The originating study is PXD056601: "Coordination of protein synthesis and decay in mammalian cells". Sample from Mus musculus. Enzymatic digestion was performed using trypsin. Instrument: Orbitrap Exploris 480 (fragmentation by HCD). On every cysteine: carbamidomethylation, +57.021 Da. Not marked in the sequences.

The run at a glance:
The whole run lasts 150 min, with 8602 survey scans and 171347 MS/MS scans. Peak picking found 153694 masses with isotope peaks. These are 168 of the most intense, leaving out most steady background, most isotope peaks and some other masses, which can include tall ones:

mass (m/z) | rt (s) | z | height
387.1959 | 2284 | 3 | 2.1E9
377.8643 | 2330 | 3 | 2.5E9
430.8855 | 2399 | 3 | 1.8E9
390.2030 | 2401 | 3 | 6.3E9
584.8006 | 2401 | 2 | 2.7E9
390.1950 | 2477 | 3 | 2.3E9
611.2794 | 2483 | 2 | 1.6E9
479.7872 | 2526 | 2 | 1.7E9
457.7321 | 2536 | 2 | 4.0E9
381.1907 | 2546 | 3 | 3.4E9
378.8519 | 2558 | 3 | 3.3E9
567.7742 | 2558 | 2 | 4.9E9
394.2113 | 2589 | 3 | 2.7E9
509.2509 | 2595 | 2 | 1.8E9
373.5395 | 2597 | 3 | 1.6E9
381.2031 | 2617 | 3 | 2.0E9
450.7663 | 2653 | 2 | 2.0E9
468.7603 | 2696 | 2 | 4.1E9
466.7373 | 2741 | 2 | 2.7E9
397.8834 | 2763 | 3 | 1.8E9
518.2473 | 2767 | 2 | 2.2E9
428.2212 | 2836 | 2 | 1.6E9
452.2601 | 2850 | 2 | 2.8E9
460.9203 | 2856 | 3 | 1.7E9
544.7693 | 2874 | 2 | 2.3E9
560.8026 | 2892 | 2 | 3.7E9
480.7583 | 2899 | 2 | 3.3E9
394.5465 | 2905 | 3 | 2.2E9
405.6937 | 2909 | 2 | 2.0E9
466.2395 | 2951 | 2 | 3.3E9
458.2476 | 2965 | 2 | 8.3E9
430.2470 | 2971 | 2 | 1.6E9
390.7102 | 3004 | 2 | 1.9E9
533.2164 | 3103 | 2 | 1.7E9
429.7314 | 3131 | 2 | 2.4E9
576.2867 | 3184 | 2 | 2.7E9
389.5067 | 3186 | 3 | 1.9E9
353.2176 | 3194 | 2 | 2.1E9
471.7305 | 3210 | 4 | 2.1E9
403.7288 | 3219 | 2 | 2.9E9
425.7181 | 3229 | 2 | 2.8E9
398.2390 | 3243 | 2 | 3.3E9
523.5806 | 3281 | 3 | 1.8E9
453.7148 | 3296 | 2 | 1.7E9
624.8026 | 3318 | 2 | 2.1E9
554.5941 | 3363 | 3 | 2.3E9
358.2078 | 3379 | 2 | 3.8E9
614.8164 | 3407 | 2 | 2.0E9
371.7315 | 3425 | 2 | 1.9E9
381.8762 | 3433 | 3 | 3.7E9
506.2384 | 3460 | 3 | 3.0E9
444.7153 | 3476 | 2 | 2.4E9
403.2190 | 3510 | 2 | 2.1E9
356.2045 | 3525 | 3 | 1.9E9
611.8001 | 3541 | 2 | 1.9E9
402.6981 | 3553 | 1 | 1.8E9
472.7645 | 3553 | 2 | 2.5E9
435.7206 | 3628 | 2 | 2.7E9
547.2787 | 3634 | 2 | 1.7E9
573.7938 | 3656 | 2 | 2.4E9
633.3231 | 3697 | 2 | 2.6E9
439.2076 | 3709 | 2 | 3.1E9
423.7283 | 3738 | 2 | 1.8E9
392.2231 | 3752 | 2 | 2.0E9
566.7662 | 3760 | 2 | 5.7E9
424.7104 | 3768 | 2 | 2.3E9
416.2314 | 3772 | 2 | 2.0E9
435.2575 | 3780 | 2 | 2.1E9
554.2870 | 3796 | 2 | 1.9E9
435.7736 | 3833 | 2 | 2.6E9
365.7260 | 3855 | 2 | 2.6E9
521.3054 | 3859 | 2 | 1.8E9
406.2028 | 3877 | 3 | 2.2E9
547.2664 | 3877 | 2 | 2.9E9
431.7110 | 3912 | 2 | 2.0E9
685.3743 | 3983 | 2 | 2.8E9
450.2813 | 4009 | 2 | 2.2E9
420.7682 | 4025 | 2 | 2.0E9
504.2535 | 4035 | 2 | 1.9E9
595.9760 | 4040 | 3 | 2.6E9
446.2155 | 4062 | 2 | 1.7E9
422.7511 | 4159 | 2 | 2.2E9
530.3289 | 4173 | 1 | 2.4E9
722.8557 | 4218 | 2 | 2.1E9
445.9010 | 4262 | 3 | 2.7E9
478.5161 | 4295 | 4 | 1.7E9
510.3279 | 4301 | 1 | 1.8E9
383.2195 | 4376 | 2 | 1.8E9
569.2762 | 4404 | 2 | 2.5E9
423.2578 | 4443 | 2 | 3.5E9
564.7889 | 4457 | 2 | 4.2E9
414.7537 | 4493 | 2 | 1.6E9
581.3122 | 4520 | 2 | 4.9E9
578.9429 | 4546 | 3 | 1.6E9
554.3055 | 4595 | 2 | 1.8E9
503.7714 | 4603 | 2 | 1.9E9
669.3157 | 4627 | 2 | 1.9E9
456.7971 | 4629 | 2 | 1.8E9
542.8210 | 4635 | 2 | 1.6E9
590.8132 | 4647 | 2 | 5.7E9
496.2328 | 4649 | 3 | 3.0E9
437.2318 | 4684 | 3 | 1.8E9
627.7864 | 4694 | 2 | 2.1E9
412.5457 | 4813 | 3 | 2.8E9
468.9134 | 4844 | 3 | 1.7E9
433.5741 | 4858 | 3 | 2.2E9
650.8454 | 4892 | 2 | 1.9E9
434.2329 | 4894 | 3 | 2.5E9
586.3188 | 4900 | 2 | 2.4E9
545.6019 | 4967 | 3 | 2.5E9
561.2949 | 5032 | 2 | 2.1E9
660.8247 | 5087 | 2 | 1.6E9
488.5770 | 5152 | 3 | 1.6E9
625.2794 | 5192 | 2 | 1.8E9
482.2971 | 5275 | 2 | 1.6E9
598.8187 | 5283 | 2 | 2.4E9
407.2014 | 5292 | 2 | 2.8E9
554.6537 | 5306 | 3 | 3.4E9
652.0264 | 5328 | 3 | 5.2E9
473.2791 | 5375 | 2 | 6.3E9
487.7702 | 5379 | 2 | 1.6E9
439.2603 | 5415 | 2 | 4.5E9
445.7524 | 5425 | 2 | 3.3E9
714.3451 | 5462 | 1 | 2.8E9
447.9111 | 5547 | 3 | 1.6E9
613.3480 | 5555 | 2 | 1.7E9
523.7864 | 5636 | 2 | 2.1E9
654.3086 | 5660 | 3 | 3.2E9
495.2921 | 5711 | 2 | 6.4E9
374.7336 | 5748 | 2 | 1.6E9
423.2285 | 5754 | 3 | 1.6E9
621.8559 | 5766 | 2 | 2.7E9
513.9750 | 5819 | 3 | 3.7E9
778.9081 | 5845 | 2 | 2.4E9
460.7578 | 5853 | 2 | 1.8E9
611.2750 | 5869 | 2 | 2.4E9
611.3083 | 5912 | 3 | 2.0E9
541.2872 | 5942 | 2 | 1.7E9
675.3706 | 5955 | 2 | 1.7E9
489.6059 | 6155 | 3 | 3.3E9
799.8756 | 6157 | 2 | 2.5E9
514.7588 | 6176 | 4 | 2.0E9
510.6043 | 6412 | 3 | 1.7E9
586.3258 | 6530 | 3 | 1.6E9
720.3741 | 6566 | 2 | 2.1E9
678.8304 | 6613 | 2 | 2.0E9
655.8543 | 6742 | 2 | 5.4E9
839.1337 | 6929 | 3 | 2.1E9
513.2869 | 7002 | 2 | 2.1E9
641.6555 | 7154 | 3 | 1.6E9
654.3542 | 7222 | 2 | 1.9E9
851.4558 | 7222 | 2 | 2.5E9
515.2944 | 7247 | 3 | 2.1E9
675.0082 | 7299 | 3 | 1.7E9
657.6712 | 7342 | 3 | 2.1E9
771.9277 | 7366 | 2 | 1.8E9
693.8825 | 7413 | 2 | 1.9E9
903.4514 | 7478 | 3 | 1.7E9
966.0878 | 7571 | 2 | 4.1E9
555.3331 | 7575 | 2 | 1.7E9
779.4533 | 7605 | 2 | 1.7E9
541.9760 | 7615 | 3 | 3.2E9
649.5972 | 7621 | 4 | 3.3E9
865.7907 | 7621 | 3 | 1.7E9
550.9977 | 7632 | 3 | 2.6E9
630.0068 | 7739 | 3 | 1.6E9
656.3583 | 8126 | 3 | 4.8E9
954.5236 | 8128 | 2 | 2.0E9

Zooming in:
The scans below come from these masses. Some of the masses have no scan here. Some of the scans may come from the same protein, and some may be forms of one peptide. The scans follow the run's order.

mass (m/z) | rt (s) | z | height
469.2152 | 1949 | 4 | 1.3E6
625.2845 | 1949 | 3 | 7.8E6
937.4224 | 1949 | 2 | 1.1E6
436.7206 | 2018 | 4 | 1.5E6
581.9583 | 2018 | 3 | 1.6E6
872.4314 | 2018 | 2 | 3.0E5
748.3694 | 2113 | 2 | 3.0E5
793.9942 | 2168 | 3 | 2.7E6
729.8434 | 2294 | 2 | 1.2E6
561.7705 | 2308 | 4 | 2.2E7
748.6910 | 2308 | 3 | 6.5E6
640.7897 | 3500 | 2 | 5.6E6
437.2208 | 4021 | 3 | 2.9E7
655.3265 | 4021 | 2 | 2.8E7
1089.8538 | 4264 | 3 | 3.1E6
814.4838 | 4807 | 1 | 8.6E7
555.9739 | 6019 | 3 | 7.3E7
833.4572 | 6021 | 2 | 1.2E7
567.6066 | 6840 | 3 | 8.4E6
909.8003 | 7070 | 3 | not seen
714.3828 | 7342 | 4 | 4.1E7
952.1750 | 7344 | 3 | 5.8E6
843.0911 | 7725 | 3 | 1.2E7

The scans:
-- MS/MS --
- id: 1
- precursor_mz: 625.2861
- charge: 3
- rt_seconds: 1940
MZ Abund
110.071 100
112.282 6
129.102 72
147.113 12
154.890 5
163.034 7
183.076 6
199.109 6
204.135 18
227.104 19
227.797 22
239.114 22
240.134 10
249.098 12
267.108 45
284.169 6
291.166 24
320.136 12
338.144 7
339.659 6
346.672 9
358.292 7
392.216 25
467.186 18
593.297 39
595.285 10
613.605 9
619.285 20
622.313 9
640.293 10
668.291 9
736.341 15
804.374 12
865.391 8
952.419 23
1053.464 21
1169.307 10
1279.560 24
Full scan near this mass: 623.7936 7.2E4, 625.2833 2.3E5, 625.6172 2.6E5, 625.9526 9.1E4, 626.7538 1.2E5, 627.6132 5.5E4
Fragment matches: immonium H = 110.071 | y1-18 = 129.102 | b2 = 267.108 | y4 = 392.216 | y12 = 1279.560 | y3 = 291.166 | y9 = 952.419 | a2 = 239.114 | y10 = 1053.464 | p-18(3+) = 619.285 | internal-PE = 227.104 | y2 = 204.135 | b4 = 467.186 | y7 = 736.341 | b3-18 = 320.136 | b2-18 = 249.098 | y15(2+) = 804.374 | y1 = 147.113 | b5 = 595.285 | y12(2+) = 640.293 | y6 = 622.313 | b12-18(2+) = 668.291 | b6(2+) = 346.672 | y8 = 865.391 | b3 = 338.144 | internal-PE-28 = 199.109
Suggested sequence: HEAEKPETSENTETSGK
How sure: 0.99
Alternative assignments: -
Protein: LIM domain and actin-binding protein 1 (Lima1, Q9ERG0)

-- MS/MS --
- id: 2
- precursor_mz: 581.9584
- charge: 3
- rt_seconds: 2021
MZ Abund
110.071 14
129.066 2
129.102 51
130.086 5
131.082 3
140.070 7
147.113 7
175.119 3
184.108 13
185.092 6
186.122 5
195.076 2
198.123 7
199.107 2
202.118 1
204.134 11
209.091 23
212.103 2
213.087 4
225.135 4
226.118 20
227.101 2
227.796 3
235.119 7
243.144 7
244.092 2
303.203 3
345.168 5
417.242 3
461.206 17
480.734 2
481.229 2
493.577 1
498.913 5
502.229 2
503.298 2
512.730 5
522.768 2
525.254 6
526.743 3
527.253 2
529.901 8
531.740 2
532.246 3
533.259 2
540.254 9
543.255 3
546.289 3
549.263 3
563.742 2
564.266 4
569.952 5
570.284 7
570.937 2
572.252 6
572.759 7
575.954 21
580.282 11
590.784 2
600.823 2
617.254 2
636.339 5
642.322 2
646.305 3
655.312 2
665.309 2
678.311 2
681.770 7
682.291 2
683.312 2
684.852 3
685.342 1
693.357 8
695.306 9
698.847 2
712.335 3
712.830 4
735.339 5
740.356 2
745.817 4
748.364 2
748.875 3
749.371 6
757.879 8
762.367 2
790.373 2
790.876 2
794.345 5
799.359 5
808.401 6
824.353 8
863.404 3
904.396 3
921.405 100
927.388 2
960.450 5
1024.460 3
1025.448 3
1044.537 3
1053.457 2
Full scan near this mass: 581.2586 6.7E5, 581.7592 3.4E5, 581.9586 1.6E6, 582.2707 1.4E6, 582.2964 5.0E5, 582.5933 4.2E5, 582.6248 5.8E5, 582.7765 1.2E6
Fragment matches: y1-18 = 129.102 | p-18(3+) = 575.954 | y2 = 204.134 | y13(2+) = 693.357 | y14(2+) = 757.879 | y1 = 147.113 | y14-17(2+) = 749.371 | y15(2+) = 808.401 | y2-18 = 186.122 | y12(2+) = 636.339 | y1-17 = 130.086 | b13-17(2+) = 712.830 | b2-17 = 213.087 | y4 = 417.242 | y5 = 546.289 | b13-18(2+) = 712.335 | y10 = 1044.537 | y13-17(2+) = 684.852 | y14-18(2+) = 748.875 | b10-18(2+) = 526.743 | y3 = 303.203 | b2-18 = 212.103 | b11-18(2+) = 590.784 | b10-17 = 1053.457 | y11(2+) = 600.823 | b15-17(2+) = 790.876 | b12-18(2+) = 655.312 | b6-17 = 683.312 | b15-18(2+) = 790.373 | y10(2+) = 522.768 | b14-17(2+) = 762.367 | a2 = 202.118
Suggested sequence: QTENARPSGEKENVGK
How sure: 0.99
Alternative assignments: -
Protein: LIM domain and actin-binding protein 1 (Lima1, Q9ERG0)

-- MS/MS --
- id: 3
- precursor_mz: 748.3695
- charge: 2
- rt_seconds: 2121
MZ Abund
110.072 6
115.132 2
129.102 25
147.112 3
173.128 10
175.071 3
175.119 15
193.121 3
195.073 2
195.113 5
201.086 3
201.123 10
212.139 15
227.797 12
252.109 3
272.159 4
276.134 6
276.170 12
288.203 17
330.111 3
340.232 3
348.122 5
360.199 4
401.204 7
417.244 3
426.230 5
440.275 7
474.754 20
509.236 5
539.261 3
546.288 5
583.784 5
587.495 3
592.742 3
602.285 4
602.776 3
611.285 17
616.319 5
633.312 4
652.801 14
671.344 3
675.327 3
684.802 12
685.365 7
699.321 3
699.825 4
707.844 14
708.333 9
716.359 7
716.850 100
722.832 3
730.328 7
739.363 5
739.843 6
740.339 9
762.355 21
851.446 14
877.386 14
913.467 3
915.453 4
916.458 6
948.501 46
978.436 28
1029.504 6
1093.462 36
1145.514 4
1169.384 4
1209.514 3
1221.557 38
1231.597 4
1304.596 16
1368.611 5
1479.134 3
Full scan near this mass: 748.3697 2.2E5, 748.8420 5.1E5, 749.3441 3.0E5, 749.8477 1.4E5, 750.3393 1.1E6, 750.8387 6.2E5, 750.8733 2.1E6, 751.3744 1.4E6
Fragment matches: y8 = 948.501 | y8(2+) = 474.754 | b12-17 = 1304.596 | y1 = 175.119 | b12-17(2+) = 652.801 | y7 = 851.446 | a2 = 173.128 | b2 = 201.123 | y3 = 440.275 | b4 = 401.204 | immonium H = 110.072 | internal-AEM[+15.9949] = 348.122 | internal-PPAQD = 509.236 | y7(2+) = 426.230 | p-18(2+) = 739.363 | b3 = 272.159 | y9-18(2+) = 539.261 | internal-AEM[+15.9949]-18 = 330.111
Suggested sequence: TVAEM[+15.9949]PPAQDHKR
How sure: 0.99
Alternative assignments: -
Protein: Trifunctional purine biosynthetic protein adenosine-3 (Gart, Q64737)
Another precursor seems to contribute: KM[+15.9949]KDTDSEEEIR/2 at m/z 748.84, with y2 = 288.203 | y3 = 417.244 | y4 = 546.288 | y5 = 675.327 | y7 = 877.386 | y8 = 978.436 | y9 = 1093.462 | y10 = 1221.557

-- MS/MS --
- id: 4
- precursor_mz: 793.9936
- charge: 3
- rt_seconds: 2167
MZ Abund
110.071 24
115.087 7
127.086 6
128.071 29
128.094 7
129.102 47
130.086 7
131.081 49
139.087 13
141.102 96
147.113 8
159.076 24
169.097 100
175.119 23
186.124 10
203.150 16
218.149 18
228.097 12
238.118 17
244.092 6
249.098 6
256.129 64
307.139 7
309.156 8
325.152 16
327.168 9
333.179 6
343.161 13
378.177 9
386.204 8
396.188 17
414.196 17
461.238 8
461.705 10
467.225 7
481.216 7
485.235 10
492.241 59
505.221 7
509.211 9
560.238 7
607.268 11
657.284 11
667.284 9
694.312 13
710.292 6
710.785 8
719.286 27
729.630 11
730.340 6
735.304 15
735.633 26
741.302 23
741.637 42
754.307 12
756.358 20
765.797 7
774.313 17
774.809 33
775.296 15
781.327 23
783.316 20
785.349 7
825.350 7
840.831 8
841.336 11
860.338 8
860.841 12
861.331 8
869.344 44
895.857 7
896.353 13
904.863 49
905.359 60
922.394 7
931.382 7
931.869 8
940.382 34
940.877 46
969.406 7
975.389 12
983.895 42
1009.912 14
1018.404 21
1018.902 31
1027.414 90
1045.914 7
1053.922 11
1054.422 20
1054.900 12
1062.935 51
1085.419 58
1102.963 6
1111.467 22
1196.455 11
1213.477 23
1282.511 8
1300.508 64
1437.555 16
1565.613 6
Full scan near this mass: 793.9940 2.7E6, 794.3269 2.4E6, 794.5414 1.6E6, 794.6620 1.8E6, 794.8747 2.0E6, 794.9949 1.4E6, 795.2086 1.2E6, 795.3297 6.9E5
Fragment matches: internal-AP = 169.097 | internal-AP-28 = 141.102 | y20(2+) = 1027.414 | b3 = 256.129 | y12 = 1300.508 | y17(2+) 13C = 905.359 | y4 = 492.241 | y10 = 1085.419 | y21(2+) = 1062.935 | a2 = 131.081 | y17(2+) = 904.863 | y18(2+) 13C = 940.877 | y16(2+) = 869.344 | y22(3+) 13C = 741.637 | y19(2+) = 983.895 | y18(2+) = 940.382 | y14-17(2+) = 774.809 | y20-17(2+) = 1018.902 | y13(2+) = 719.286 | immonium H = 110.071 | b2 = 159.076 | y1 = 175.119 | y11 = 1213.477 | y7 = 781.327 | y22(3+) = 741.302 | y22(2+) = 1111.467 | y20-18(2+) = 1018.404 | y14(2+) = 783.316 | y21-17(2+) = 1054.422 | b5-18 = 396.188 | y14-18(2+) = 774.313 | b5 = 414.196 | b3-18 = 238.118 | y13 = 1437.555 | internal-PASS = 343.161 | y6 = 694.312 | y17-17(2+) = 896.353 | y19-17(2+) = 975.389 | y16-17(2+) = 860.841 | y21-18(2+) = 1053.922 | y15(2+) 13C = 841.336 | y5 = 607.268 | y11-17 = 1196.455 | internal-PASSAA = 485.235 | b4 = 327.168 | b4-18 = 309.156 | y13-17(2+) = 710.785 | a5 = 386.204 | y12-18 = 1282.511 | y18-17(2+) = 931.869 | y16-18(2+) = 860.338 | y15(2+) = 840.831 | y17-18(2+) = 895.857 | internal-QHSQ = 481.216 | y18-18(2+) = 931.382 | y13-18(2+) = 710.292 | internal-DQ = 244.092 | y14 = 1565.613
Suggested sequence: SAPASSAAGDQHSQGSCSSDSTER
How sure: 0.99
Alternative assignments: -
Protein: YY1-associated factor 2 (Yaf2, Q99LW6)

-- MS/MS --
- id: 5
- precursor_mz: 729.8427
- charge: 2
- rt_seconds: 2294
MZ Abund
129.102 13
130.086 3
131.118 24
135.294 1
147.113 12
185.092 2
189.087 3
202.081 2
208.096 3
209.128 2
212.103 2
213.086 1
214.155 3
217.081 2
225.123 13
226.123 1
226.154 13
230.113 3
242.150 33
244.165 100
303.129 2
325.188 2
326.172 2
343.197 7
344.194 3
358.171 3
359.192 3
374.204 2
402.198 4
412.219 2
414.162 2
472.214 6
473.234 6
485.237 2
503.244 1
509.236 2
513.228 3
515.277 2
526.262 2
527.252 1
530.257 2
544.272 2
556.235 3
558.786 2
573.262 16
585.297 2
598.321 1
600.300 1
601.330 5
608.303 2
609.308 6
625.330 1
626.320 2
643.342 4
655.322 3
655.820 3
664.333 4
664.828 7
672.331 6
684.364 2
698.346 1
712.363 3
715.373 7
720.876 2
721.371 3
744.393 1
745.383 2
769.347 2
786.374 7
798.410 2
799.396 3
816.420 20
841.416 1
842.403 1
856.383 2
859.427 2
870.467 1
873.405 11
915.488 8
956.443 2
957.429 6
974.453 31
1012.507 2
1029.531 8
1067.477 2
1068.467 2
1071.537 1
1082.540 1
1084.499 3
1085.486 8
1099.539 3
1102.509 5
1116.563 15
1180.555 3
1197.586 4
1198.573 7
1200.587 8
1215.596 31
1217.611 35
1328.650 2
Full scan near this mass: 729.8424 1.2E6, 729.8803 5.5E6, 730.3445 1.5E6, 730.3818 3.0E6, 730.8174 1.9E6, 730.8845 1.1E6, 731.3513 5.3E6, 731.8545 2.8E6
Fragment matches: y1-18 = 129.102 | y1 = 147.113 | y1-17 = 130.086 | a2 = 189.087 | y3-18 = 359.192 | y5 = 585.297 | b9-18 = 856.383 | b2 = 217.081 | y6 = 684.364 | y10 = 1071.537 | y8 = 870.467
Suggested sequence: SEGNSNSVVHAETK
How sure: 0.90
Alternative assignments: -
Protein: Cyclin-dependent kinase 12 (Cdk12, Q14AX6)
Another precursor seems to contribute: IQTSNVTNKNDPK/2 at m/z 729.88, with b2 = 242.150 | y2 = 244.165 | b3 = 343.197 | y4 = 473.234 | b5 = 544.272 | y5 = 601.330 | b6 = 643.342 | y6 = 715.373 | y7 = 816.420 | y8 = 915.488 | y9 = 1029.531 | y10 = 1116.563 | b11 = 1215.596 | y11 = 1217.611

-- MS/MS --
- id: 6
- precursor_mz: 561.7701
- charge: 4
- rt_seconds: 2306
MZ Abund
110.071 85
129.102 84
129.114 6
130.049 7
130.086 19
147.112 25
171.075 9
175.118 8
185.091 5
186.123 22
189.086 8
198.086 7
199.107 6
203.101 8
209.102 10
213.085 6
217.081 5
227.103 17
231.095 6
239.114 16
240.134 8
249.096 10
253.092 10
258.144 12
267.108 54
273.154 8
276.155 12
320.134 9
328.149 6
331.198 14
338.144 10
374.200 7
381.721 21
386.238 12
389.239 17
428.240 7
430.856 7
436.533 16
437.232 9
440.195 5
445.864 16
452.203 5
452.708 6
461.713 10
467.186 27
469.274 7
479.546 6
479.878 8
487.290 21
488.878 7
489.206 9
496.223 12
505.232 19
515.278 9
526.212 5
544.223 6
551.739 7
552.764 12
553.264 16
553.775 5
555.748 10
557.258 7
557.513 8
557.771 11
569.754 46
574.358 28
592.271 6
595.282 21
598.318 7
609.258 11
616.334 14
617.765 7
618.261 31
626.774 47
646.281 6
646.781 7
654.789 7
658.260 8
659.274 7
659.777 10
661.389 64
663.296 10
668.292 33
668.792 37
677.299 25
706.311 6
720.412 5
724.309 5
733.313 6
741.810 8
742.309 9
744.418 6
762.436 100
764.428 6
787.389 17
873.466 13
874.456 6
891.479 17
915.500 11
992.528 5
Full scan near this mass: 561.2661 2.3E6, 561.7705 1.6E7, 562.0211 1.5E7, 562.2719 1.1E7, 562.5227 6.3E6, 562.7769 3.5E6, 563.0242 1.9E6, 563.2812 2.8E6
Against scan 1, this peptide measures about 370.21 Da heavier. The peaks in common include scan 1's b2, b3, b4, b5 and y1. Moved by the same mass: scan 1's y2 to 574.358 (y5 here), y3 to 661.389 (y6 here), y4 to 762.436 (y7 here), y6 to 992.528 (y9 here).
Fragment matches: y7 = 762.436 | immonium H = 110.071 | y1-18 = 129.102 | y6 = 661.389 | b2 = 267.108 | b11(2+) = 626.774 | b10(2+) = 569.754 | b12-17(2+) = 668.792 | b12-18(2+) = 668.292 | b11-17(2+) = 618.261 | y5 = 574.358 | b4 = 467.186 | b12(2+) = 677.299 | y1 = 147.112 | internal-GK = 186.123 | y7(2+) = 381.721 | b5 = 595.282 | b9(2+) = 505.232 | y1-17 = 130.086 | y8 = 891.479 | y3 = 389.239 | internal-PE = 227.103 | a2 = 239.114 | y6(2+) = 331.198 | y8-18 = 873.466 | y2 = 276.155 | y2-18 = 258.144 | b9-18(2+) = 496.223 | internal-SGKI = 386.238 | b8(2+) = 461.713 | b2-18 = 249.096 | b3 = 338.144 | y8-18(2+) = 437.232 | b3-18 = 320.134 | b13(2+) 13C = 742.309 | internal-TS-18 = 171.075 | internal-SGK = 273.154 | p-17(4+) = 557.513 | internal-TS = 189.086 | internal-ET-28 = 203.101 | b13(2+) = 741.810 | internal-TSGK = 374.200 | b11-18(2+) = 617.765 | internal-ET-18 = 213.085 | internal-ET = 231.095 | y7-18 = 744.418 | internal-PETSE = 544.223 | b13-17(2+) = 733.313 | internal-PE-28 = 199.107 | b8-18(2+) = 452.708 | y8-17 = 874.456 | internal-PET = 328.149 | internal-SE = 217.081 | y9 = 992.528
Suggested sequence: HEAEKPETSENTETSGKIEK
How sure: 0.99
Alternative assignments: -
Protein: LIM domain and actin-binding protein 1 (Lima1, Q9ERG0)

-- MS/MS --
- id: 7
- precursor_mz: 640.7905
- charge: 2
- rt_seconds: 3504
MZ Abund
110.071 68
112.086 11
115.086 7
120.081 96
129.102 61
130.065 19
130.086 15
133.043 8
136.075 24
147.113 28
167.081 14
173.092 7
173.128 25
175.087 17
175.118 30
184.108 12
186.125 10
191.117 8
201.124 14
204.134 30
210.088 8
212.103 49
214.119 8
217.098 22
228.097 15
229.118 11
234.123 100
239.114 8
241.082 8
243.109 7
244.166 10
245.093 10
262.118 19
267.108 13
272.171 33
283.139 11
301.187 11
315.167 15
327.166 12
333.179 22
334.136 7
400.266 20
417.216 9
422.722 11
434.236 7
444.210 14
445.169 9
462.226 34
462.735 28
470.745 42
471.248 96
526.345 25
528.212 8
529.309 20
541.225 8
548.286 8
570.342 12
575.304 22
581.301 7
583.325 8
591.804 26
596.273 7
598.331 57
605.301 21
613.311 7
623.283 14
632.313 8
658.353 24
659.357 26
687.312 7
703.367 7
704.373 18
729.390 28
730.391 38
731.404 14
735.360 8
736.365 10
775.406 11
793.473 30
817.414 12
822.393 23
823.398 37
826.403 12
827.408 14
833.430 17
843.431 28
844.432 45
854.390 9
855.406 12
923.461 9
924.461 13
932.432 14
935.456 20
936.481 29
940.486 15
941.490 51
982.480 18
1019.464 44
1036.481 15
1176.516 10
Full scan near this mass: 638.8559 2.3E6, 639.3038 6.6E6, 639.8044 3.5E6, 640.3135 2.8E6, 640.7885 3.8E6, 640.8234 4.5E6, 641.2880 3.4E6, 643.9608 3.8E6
Fragment matches: a2 = 234.123 | immonium F = 120.081 | y1-18 = 129.102 | y9 = 1019.464 | y4 = 462.226 | y2 = 204.134 | y1 = 147.113 | y5 = 575.304 | y3 = 333.179 | b2 = 262.118 | y3-18 = 315.167 | y1-17 = 130.086 | y8 = 932.432 | y4-18 = 444.210 | y7 = 817.414 | b2-17 = 245.093 | y2-18 = 186.125 | internal-SDNQ = 445.169 | y6 = 703.367
Suggested sequence: NFSDNQLQ[+0.9840]EGK
How sure: 0.98
Alternative assignments: -
Protein: Transgelin-2 (Tagln2, Q9WVA4)

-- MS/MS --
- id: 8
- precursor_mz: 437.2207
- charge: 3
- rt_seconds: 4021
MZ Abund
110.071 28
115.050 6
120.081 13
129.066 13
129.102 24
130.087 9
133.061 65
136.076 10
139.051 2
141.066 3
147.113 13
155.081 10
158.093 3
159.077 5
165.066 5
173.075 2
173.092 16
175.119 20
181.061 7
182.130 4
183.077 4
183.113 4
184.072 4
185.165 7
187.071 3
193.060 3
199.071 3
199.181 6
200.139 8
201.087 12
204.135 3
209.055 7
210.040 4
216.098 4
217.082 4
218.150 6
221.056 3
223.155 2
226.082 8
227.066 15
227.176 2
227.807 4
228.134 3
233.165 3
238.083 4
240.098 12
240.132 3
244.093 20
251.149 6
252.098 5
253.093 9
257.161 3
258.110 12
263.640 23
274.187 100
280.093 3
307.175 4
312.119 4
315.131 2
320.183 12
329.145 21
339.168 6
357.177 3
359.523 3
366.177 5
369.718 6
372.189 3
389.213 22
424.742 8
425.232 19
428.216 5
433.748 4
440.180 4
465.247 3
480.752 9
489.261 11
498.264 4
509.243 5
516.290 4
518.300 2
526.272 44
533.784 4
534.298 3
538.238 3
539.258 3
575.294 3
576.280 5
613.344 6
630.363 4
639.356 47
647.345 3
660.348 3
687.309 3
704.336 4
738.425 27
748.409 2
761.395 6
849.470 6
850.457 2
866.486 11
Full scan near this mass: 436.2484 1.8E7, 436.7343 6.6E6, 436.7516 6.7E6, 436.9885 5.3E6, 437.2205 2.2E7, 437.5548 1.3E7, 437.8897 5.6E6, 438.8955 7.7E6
Fragment matches: y2 = 274.187 | y5 = 639.356 | y4 = 526.272 | immonium H = 110.071 | y6 = 738.425 | y4(2+) = 263.640 | y3 = 389.213 | internal-QAE = 329.145 | b2 = 244.093 | y1 = 175.119 | y7-17(2+) = 425.232 | internal-AE-28 = 173.092 | b2-17 = 227.066 | y5(2+) = 320.183 | internal-EQ-18 = 240.098 | internal-EQ = 258.110 | internal-AE = 201.087 | y7 = 866.486 | y8-18(2+) = 489.261 | internal-HD = 253.093 | internal-QV-28 = 200.139 | y7-18(2+) = 424.742 | b2-18 = 226.082 | internal-EQV-18 = 339.168 | y6(2+) = 369.718 | internal-LH = 251.149 | internal-LHD = 366.177 | y4-17 = 509.243 | internal-AEQV = 428.216 | y7(2+) = 433.748 | a2 = 216.098 | internal-AE-18 = 183.077 | y9(2+) = 533.784 | y8(2+) = 498.264 | internal-VLHD = 465.247 | internal-QV = 228.134 | y1-17 = 158.093 | y3-17 = 372.189 | internal-EQV = 357.177 | y2-17 = 257.161 | internal-LH-28 = 223.155 | b3 = 315.131
Suggested sequence: DQAEQVLHDVR
How sure: 0.99
Alternative assignments: -
Protein: Trifunctional purine biosynthetic protein adenosine-3 (Gart, Q64737)

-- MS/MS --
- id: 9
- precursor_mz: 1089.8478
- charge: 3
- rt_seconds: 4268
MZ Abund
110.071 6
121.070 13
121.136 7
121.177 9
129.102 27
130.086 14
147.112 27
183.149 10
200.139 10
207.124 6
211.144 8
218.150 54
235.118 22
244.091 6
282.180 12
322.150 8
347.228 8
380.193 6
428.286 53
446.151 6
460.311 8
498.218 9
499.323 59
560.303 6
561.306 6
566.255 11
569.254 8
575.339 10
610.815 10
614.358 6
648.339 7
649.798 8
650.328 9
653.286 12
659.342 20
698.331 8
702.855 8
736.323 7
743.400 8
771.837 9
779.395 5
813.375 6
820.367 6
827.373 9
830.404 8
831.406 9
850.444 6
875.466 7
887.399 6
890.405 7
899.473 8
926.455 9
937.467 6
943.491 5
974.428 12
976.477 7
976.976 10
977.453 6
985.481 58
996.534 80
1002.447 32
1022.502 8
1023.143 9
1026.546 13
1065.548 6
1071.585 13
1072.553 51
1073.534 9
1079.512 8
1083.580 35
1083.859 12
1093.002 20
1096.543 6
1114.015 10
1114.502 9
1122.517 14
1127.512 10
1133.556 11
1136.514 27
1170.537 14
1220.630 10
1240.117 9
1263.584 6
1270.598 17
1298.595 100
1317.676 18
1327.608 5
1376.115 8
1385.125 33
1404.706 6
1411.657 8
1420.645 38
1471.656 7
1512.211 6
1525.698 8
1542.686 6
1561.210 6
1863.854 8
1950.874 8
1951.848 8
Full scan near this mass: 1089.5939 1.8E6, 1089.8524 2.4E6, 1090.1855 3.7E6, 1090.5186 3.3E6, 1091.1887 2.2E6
Fragment matches: b12 = 1298.595 | y10 = 996.534 | y5 = 499.323 | y20(2+) = 985.481 | y2 = 218.150 | y4 = 428.286 | b28(2+) = 1420.645 | y11 = 1083.580 | b27(2+) = 1385.125 | b9 = 1002.447 | b22(2+) = 1136.514 | y1-18 = 129.102 | y1 = 147.112 | internal-PH = 235.118 | y13(2+) = 659.342 | b21(2+) = 1093.002 | y13 = 1317.676 | a12 = 1270.598 | b11 = 1170.537 | y1-17 = 130.086 | internal-API = 282.180 | p-18(3+) = 1083.859 | internal-PPNAGE = 566.255 | y23(2+) = 1133.556 | b22-18(2+) = 1127.512 | internal-PI-28 = 183.149 | y12(2+) = 610.815 | y20-17(2+) = 976.976 | y12 = 1220.630 | y2-18 = 200.139 | y13-18(2+) = 650.328 | y17(2+) = 831.406 | y25(2+) = 1240.117 | internal-PGVED = 498.218 | internal-PGVEDA = 569.254 | b30(2+) = 1525.698 | b19 = 1950.874 | y9 = 899.473 | y14(2+) = 702.855 | y7 = 743.400 | b13(2+) = 698.331 | b18 = 1863.854 | y30(3+) = 1022.502 | internal-SPH = 322.150 | b27-18(2+) = 1376.115 | b12(2+) = 649.798 | internal-PI = 211.144 | y20-18(2+) = 976.477 | internal-NE = 244.091 | b4 = 446.151 | immonium H = 110.071 | y14 = 1404.706 | y6 = 614.358 | internal-PPNA = 380.193 | y11-18 = 1065.548 | b31(2+) = 1561.210 | internal-PH-28 = 207.124 | b26(2+) = 1327.608
Suggested sequence: SDNEETLGRPAQPPNAGESPHSPGVEDAPIAK
How sure: 0.90
Alternative assignments: -
Protein: LIM domain and actin-binding protein 1 (Lima1, Q9ERG0)

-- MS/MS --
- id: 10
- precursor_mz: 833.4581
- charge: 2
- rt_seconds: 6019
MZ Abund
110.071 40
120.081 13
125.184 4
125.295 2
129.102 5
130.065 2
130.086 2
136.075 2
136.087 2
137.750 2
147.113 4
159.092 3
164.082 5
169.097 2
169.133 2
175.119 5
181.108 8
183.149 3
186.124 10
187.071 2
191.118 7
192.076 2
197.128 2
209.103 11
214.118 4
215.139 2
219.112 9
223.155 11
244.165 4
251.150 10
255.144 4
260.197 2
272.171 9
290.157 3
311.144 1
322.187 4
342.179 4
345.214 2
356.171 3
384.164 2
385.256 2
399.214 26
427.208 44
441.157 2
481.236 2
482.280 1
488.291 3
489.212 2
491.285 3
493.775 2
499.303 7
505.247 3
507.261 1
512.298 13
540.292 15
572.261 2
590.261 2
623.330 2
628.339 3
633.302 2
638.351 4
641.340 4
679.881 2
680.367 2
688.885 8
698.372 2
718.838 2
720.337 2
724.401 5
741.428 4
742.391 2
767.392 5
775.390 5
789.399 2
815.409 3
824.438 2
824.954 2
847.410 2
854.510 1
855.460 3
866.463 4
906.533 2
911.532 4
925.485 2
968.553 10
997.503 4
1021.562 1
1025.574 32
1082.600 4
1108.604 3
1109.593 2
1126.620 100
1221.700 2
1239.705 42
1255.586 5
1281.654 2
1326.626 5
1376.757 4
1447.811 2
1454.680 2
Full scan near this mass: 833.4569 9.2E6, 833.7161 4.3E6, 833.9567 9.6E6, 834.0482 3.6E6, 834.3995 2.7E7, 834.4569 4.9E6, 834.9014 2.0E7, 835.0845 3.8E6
Fragment matches: y11 = 1126.620 | b4 = 427.208 | y12 = 1239.705 | immonium H = 110.071 | y10 = 1025.574 | a4 = 399.214 | b5 = 540.292 | immonium F = 120.081 | a5 = 512.298 | internal-HI-28 = 223.155 | internal-AH = 209.103 | internal-HI = 251.150 | y9 = 968.553 | y2 = 272.171 | b2 = 219.112 | internal-AH-28 = 181.108 | y13(2+) = 688.885 | y4 = 499.303 | a2 = 191.118 | y14(2+) = 724.401 | y1 = 175.119 | b6 = 641.340 | y13 = 1376.757 | internal-AHI = 322.187 | y8 = 911.532 | y2-17 = 255.144 | y6 = 741.428 | y11-18 = 1108.604 | y5 = 628.339 | internal-FAH = 356.171 | b6-18 = 623.330 | y11-17 = 1109.593 | internal-IT-18 = 197.128 | y13-17(2+) = 680.367 | p-17(2+) = 824.954 | b10 = 925.485 | y12-18 = 1221.700 | y14 = 1447.811 | y13-18(2+) = 679.881 | b13 = 1281.654 | internal-IT = 215.139 | y3 = 385.256 | y7 = 854.510
Suggested sequence: AFAHITGGGLLENIPR
How sure: 0.99
Alternative assignments: -
Protein: Trifunctional purine biosynthetic protein adenosine-3 (Gart, Q64737)
Another precursor seems to contribute: NVQAEEMVEFSSGLK/2 at m/z 834.40, with y1 = 147.113 | b2 = 214.118 | y2 = 260.197 | b3 = 342.179 | y5 = 491.285 | y6 = 638.351 | y7 = 767.392 | y8 = 866.463 | y9 = 997.503 | y11 = 1255.586 | y12 = 1326.626 | y13 = 1454.680

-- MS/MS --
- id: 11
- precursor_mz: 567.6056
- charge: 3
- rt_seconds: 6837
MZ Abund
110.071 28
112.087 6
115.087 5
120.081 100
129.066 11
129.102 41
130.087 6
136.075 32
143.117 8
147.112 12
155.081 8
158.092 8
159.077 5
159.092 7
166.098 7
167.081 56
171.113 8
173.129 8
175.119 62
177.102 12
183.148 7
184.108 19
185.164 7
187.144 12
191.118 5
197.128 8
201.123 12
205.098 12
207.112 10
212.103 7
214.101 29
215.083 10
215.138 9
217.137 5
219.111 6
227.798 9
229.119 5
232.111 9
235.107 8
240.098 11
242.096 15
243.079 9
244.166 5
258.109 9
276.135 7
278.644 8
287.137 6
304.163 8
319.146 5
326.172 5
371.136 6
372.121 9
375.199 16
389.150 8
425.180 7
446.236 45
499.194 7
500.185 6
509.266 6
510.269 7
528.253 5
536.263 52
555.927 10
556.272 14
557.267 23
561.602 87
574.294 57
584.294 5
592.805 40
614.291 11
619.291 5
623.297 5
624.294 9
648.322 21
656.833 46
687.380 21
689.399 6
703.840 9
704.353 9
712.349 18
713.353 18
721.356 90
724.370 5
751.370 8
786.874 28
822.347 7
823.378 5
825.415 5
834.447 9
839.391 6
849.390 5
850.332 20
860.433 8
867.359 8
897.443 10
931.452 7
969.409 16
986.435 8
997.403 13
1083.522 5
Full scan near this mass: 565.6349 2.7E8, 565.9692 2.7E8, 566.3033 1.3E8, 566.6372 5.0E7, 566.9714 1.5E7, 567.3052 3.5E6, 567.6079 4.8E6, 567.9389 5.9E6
Fragment matches: none made
Suggested sequence: none found

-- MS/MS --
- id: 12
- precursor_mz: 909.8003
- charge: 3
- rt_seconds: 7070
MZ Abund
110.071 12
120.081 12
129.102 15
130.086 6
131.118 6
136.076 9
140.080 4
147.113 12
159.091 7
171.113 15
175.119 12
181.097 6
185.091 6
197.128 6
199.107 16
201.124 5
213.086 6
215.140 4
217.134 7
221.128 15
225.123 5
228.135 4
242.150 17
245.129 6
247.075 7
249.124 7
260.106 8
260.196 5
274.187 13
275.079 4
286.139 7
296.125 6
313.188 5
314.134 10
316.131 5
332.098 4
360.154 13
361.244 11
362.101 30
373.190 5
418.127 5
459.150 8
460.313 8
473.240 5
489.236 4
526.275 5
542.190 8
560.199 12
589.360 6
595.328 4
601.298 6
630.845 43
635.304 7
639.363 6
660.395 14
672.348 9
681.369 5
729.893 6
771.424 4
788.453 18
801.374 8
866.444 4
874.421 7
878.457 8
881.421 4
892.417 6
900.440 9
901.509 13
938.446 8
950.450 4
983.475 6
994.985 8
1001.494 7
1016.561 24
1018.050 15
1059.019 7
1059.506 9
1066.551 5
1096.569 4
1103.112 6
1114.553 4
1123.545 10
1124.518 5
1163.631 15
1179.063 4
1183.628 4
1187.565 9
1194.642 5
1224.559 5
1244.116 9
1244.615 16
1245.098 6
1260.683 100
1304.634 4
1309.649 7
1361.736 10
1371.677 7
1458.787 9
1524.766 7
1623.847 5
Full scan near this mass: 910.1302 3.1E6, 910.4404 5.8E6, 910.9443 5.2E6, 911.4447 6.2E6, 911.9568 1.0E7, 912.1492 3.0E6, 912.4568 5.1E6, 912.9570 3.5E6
Relative to scan 8, the neutral mass is about 1417.74 Da heavier. Shared peaks include scan 8's y1, y2, y4 and y5.
Fragment matches: a2 = 221.128 | y19(2+) = 1018.050 | y2 = 274.187 | y1 = 175.119 | immonium H = 110.071 | immonium F = 120.081 | b2 = 249.124 | y13 = 1524.766 | y11 = 1309.649 | y5 = 639.363 | y21(2+) = 1103.112 | y4 = 526.275 | y9 = 1066.551 | y14 = 1623.847
Suggested sequence: TFNCGIGAALVVSKDQAEQVLHDVR
How sure: 0.90
Alternative assignments: -
Protein: Trifunctional purine biosynthetic protein adenosine-3 (Gart, Q64737)
Another precursor seems to contribute: MDDPTPFDIQAEVTLK/2 at m/z 910.44, with y1 = 147.113 | b2 = 247.075 | y2 = 260.196 | y3 = 361.244 | b3 = 362.101 | y4 = 460.313 | b5 = 560.199 | y5 = 589.360 | y6 = 660.395 | y7 = 788.453 | y9 = 1016.561 | y10 = 1163.631 | y11 = 1260.683 | y12 = 1361.736 | y13 = 1458.787

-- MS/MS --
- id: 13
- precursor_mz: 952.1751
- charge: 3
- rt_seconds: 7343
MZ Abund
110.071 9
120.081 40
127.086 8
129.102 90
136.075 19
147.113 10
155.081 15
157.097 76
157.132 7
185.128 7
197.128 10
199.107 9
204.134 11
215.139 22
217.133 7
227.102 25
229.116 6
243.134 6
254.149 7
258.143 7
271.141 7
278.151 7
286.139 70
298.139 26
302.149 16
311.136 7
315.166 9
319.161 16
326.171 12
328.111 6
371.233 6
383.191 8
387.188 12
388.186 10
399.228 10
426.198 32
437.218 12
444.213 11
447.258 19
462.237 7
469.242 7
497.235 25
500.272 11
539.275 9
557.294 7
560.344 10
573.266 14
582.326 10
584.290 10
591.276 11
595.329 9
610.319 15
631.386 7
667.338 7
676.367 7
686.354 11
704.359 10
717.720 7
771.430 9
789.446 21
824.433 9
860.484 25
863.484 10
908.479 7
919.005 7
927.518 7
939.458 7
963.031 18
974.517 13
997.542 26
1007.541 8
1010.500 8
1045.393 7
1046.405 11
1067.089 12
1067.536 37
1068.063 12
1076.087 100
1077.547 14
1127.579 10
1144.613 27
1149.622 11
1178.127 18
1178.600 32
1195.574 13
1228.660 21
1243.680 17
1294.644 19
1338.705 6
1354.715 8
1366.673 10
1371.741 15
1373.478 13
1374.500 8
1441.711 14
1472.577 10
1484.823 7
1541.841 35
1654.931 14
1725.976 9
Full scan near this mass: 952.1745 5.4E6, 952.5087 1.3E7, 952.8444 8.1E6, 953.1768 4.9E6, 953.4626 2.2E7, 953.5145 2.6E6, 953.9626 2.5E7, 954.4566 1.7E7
Fragment matches: y21(2+) = 1076.087 | a2 = 129.102 | b2 = 157.097 | b3 = 286.139 | immonium F = 120.081 | y15 = 1541.841 | internal-PEAQ = 426.198 | y11 = 1144.613 | internal-PEA = 298.139 | y10 = 997.542 | y9 = 860.484 | internal-PEAQA = 497.235 | internal-PE = 227.102 | internal-IT = 215.139 | y24(2+) = 1228.660 | y8 = 789.446 | y4 = 447.258 | y23(2+) = 1178.127 | y19(2+) = 963.031 | y12 = 1243.680 | internal-GFP = 302.149 | y3 = 319.161 | internal-PEAQAL = 610.319 | y13 = 1371.741 | y16 = 1654.931 | y21-18(2+) = 1067.089 | b5 = 500.272 | y2 = 204.134 | y22(2+) = 1149.622 | b7-18 = 686.354 | y17(2+) = 863.484 | internal-IT-18 = 197.128 | b7 = 704.359 | y1 = 147.113 | b4 = 399.228 | y11-17 = 1127.579 | y5 = 560.344 | b6-18 = 539.275 | y15(2+) = 771.430 | internal-PE-28 = 199.107 | immonium H = 110.071 | y17 = 1725.976 | b27(2+) = 1354.715 | internal-AL-28 = 157.132 | internal-AL = 185.128 | b6 = 557.294 | y18(2+) = 927.518 | y14 = 1484.823 | a3 = 258.143 | y18-17(2+) = 919.005 | y6 = 631.386 | a7 = 676.367 | internal-AQA = 271.141 | internal-EI = 243.134 | internal-VE = 229.116
Suggested sequence: GVEITGFPEAQALGLQVFHAGTALKDGK
How sure: 0.99
Alternative assignments: -
Protein: Trifunctional purine biosynthetic protein adenosine-3 (Gart, Q64737)

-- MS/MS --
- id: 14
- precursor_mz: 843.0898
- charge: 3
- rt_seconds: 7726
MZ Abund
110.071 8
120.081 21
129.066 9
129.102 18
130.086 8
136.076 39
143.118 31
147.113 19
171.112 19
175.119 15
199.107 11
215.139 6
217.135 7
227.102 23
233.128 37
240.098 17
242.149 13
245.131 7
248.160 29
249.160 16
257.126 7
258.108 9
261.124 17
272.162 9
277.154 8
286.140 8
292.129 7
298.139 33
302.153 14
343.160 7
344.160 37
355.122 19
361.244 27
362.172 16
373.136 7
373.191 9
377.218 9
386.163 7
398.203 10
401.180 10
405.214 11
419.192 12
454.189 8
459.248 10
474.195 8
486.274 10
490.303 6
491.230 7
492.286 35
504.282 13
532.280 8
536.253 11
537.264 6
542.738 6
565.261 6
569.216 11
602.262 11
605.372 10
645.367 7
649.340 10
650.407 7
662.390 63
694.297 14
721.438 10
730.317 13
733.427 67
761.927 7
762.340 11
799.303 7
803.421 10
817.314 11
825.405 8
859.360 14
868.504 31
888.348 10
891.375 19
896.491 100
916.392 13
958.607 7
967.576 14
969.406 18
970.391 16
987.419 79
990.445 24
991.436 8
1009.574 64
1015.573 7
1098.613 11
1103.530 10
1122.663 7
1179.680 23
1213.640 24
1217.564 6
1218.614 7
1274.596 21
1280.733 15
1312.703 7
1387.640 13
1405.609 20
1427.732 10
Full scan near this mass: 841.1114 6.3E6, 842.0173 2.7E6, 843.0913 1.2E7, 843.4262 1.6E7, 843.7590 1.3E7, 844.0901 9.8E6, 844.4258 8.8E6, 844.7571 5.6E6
Fragment matches: y8 = 896.491 | b10 = 987.419 | y7 = 733.427 | y9 = 1009.574 | y6 = 662.390 | immonium Y = 136.076 | internal-PYT-18 = 344.160 | internal-PY-28 = 233.128 | y4 = 492.286 | a2 = 143.118 | y2 = 248.160 | y3 = 361.244 | y11 = 1179.680 | b14 = 1405.609 | b2 = 171.112 | y1 = 147.113 | y1-18 = 129.102 | b10-18 = 969.406 | internal-PY = 261.124 | internal-QE-18 = 240.098 | b10-17 = 970.391 | internal-LY-28 = 249.160 | internal-PYT = 362.172 | y12 = 1280.733 | internal-GIM = 302.153 | b8 = 859.360 | internal-AGI = 242.149 | b9 = 916.392 | b7 = 730.317 | internal-PYTG = 419.192 | b6 = 602.262 | internal-LYAG = 405.214 | y5 = 605.372 | internal-AGIM = 373.191 | internal-TGI = 272.162 | internal-QE = 258.108 | internal-GA = 129.066 | internal-LY = 277.154 | internal-PYTGI = 532.280 | b3 = 286.140 | y1-17 = 130.086 | b5 = 474.195 | internal-QQ = 257.126 | internal-IM = 245.131 | internal-QQE = 386.163 | internal-IM-28 = 217.135 | b4 = 343.160 | y10 = 1122.663 | internal-YAG = 292.129 | y14-18(2+) = 761.927 | y6-17 = 645.367 | internal-LT = 215.139
Suggested sequence: AVDGMQQEGAPYTGILYAGIMLTK
How sure: 0.99
Alternative assignments: -
Protein: Trifunctional purine biosynthetic protein adenosine-3 (Gart, Q64737)

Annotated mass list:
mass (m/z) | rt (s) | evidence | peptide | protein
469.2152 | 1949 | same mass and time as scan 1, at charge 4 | HEAEKPETSENTETSGK | Lima1
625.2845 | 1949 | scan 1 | HEAEKPETSENTETSGK | Lima1
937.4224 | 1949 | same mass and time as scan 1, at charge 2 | HEAEKPETSENTETSGK | Lima1
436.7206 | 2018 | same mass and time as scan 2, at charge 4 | QTENARPSGEKENVGK | Lima1
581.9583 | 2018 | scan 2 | QTENARPSGEKENVGK | Lima1
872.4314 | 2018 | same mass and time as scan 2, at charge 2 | QTENARPSGEKENVGK | Lima1
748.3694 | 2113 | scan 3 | TVAEM[+15.9949]PPAQDHKR | Gart
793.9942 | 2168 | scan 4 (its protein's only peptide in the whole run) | SAPASSAAGDQHSQGSCSSDSTER | Yaf2 (rests on one peptide)
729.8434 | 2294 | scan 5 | SEGNSNSVVHAETK | Cdk12
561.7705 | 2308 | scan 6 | HEAEKPETSENTETSGKIEK | Lima1
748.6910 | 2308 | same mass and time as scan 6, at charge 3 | HEAEKPETSENTETSGKIEK | Lima1
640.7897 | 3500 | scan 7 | NFSDNQLQ[+0.9840]EGK | Tagln2
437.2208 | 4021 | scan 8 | DQAEQVLHDVR | Gart
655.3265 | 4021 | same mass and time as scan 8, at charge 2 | DQAEQVLHDVR | Gart
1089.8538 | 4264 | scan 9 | SDNEETLGRPAQPPNAGESPHSPGVEDAPIAK | Lima1
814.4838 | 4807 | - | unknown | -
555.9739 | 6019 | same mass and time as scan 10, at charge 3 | AFAHITGGGLLENIPR | Gart
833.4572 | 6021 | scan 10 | AFAHITGGGLLENIPR | Gart
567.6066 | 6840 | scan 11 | unknown | -
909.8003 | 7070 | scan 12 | TFNCGIGAALVVSKDQAEQVLHDVR | Gart
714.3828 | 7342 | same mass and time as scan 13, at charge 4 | GVEITGFPEAQALGLQVFHAGTALKDGK | Gart
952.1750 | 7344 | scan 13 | GVEITGFPEAQALGLQVFHAGTALKDGK | Gart
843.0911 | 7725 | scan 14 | AVDGMQQEGAPYTGILYAGIMLTK | Gart

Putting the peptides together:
- Scans 1, 2, 6 and 9: 4 peptides of LIM domain and actin-binding protein 1 (Lima1, Q9ERG0). These scans cover residues 170-189, 467-498 and 634-649 of its 753 residues.
- Scans 3, 8, 10, 12, 13 and 14: 6 peptides of Trifunctional purine biosynthetic protein adenosine-3 (Gart, Q64737). These scans cover residues 208-220, 258-281, 351-378, 677-692 and 730-754 of its 1010 residues.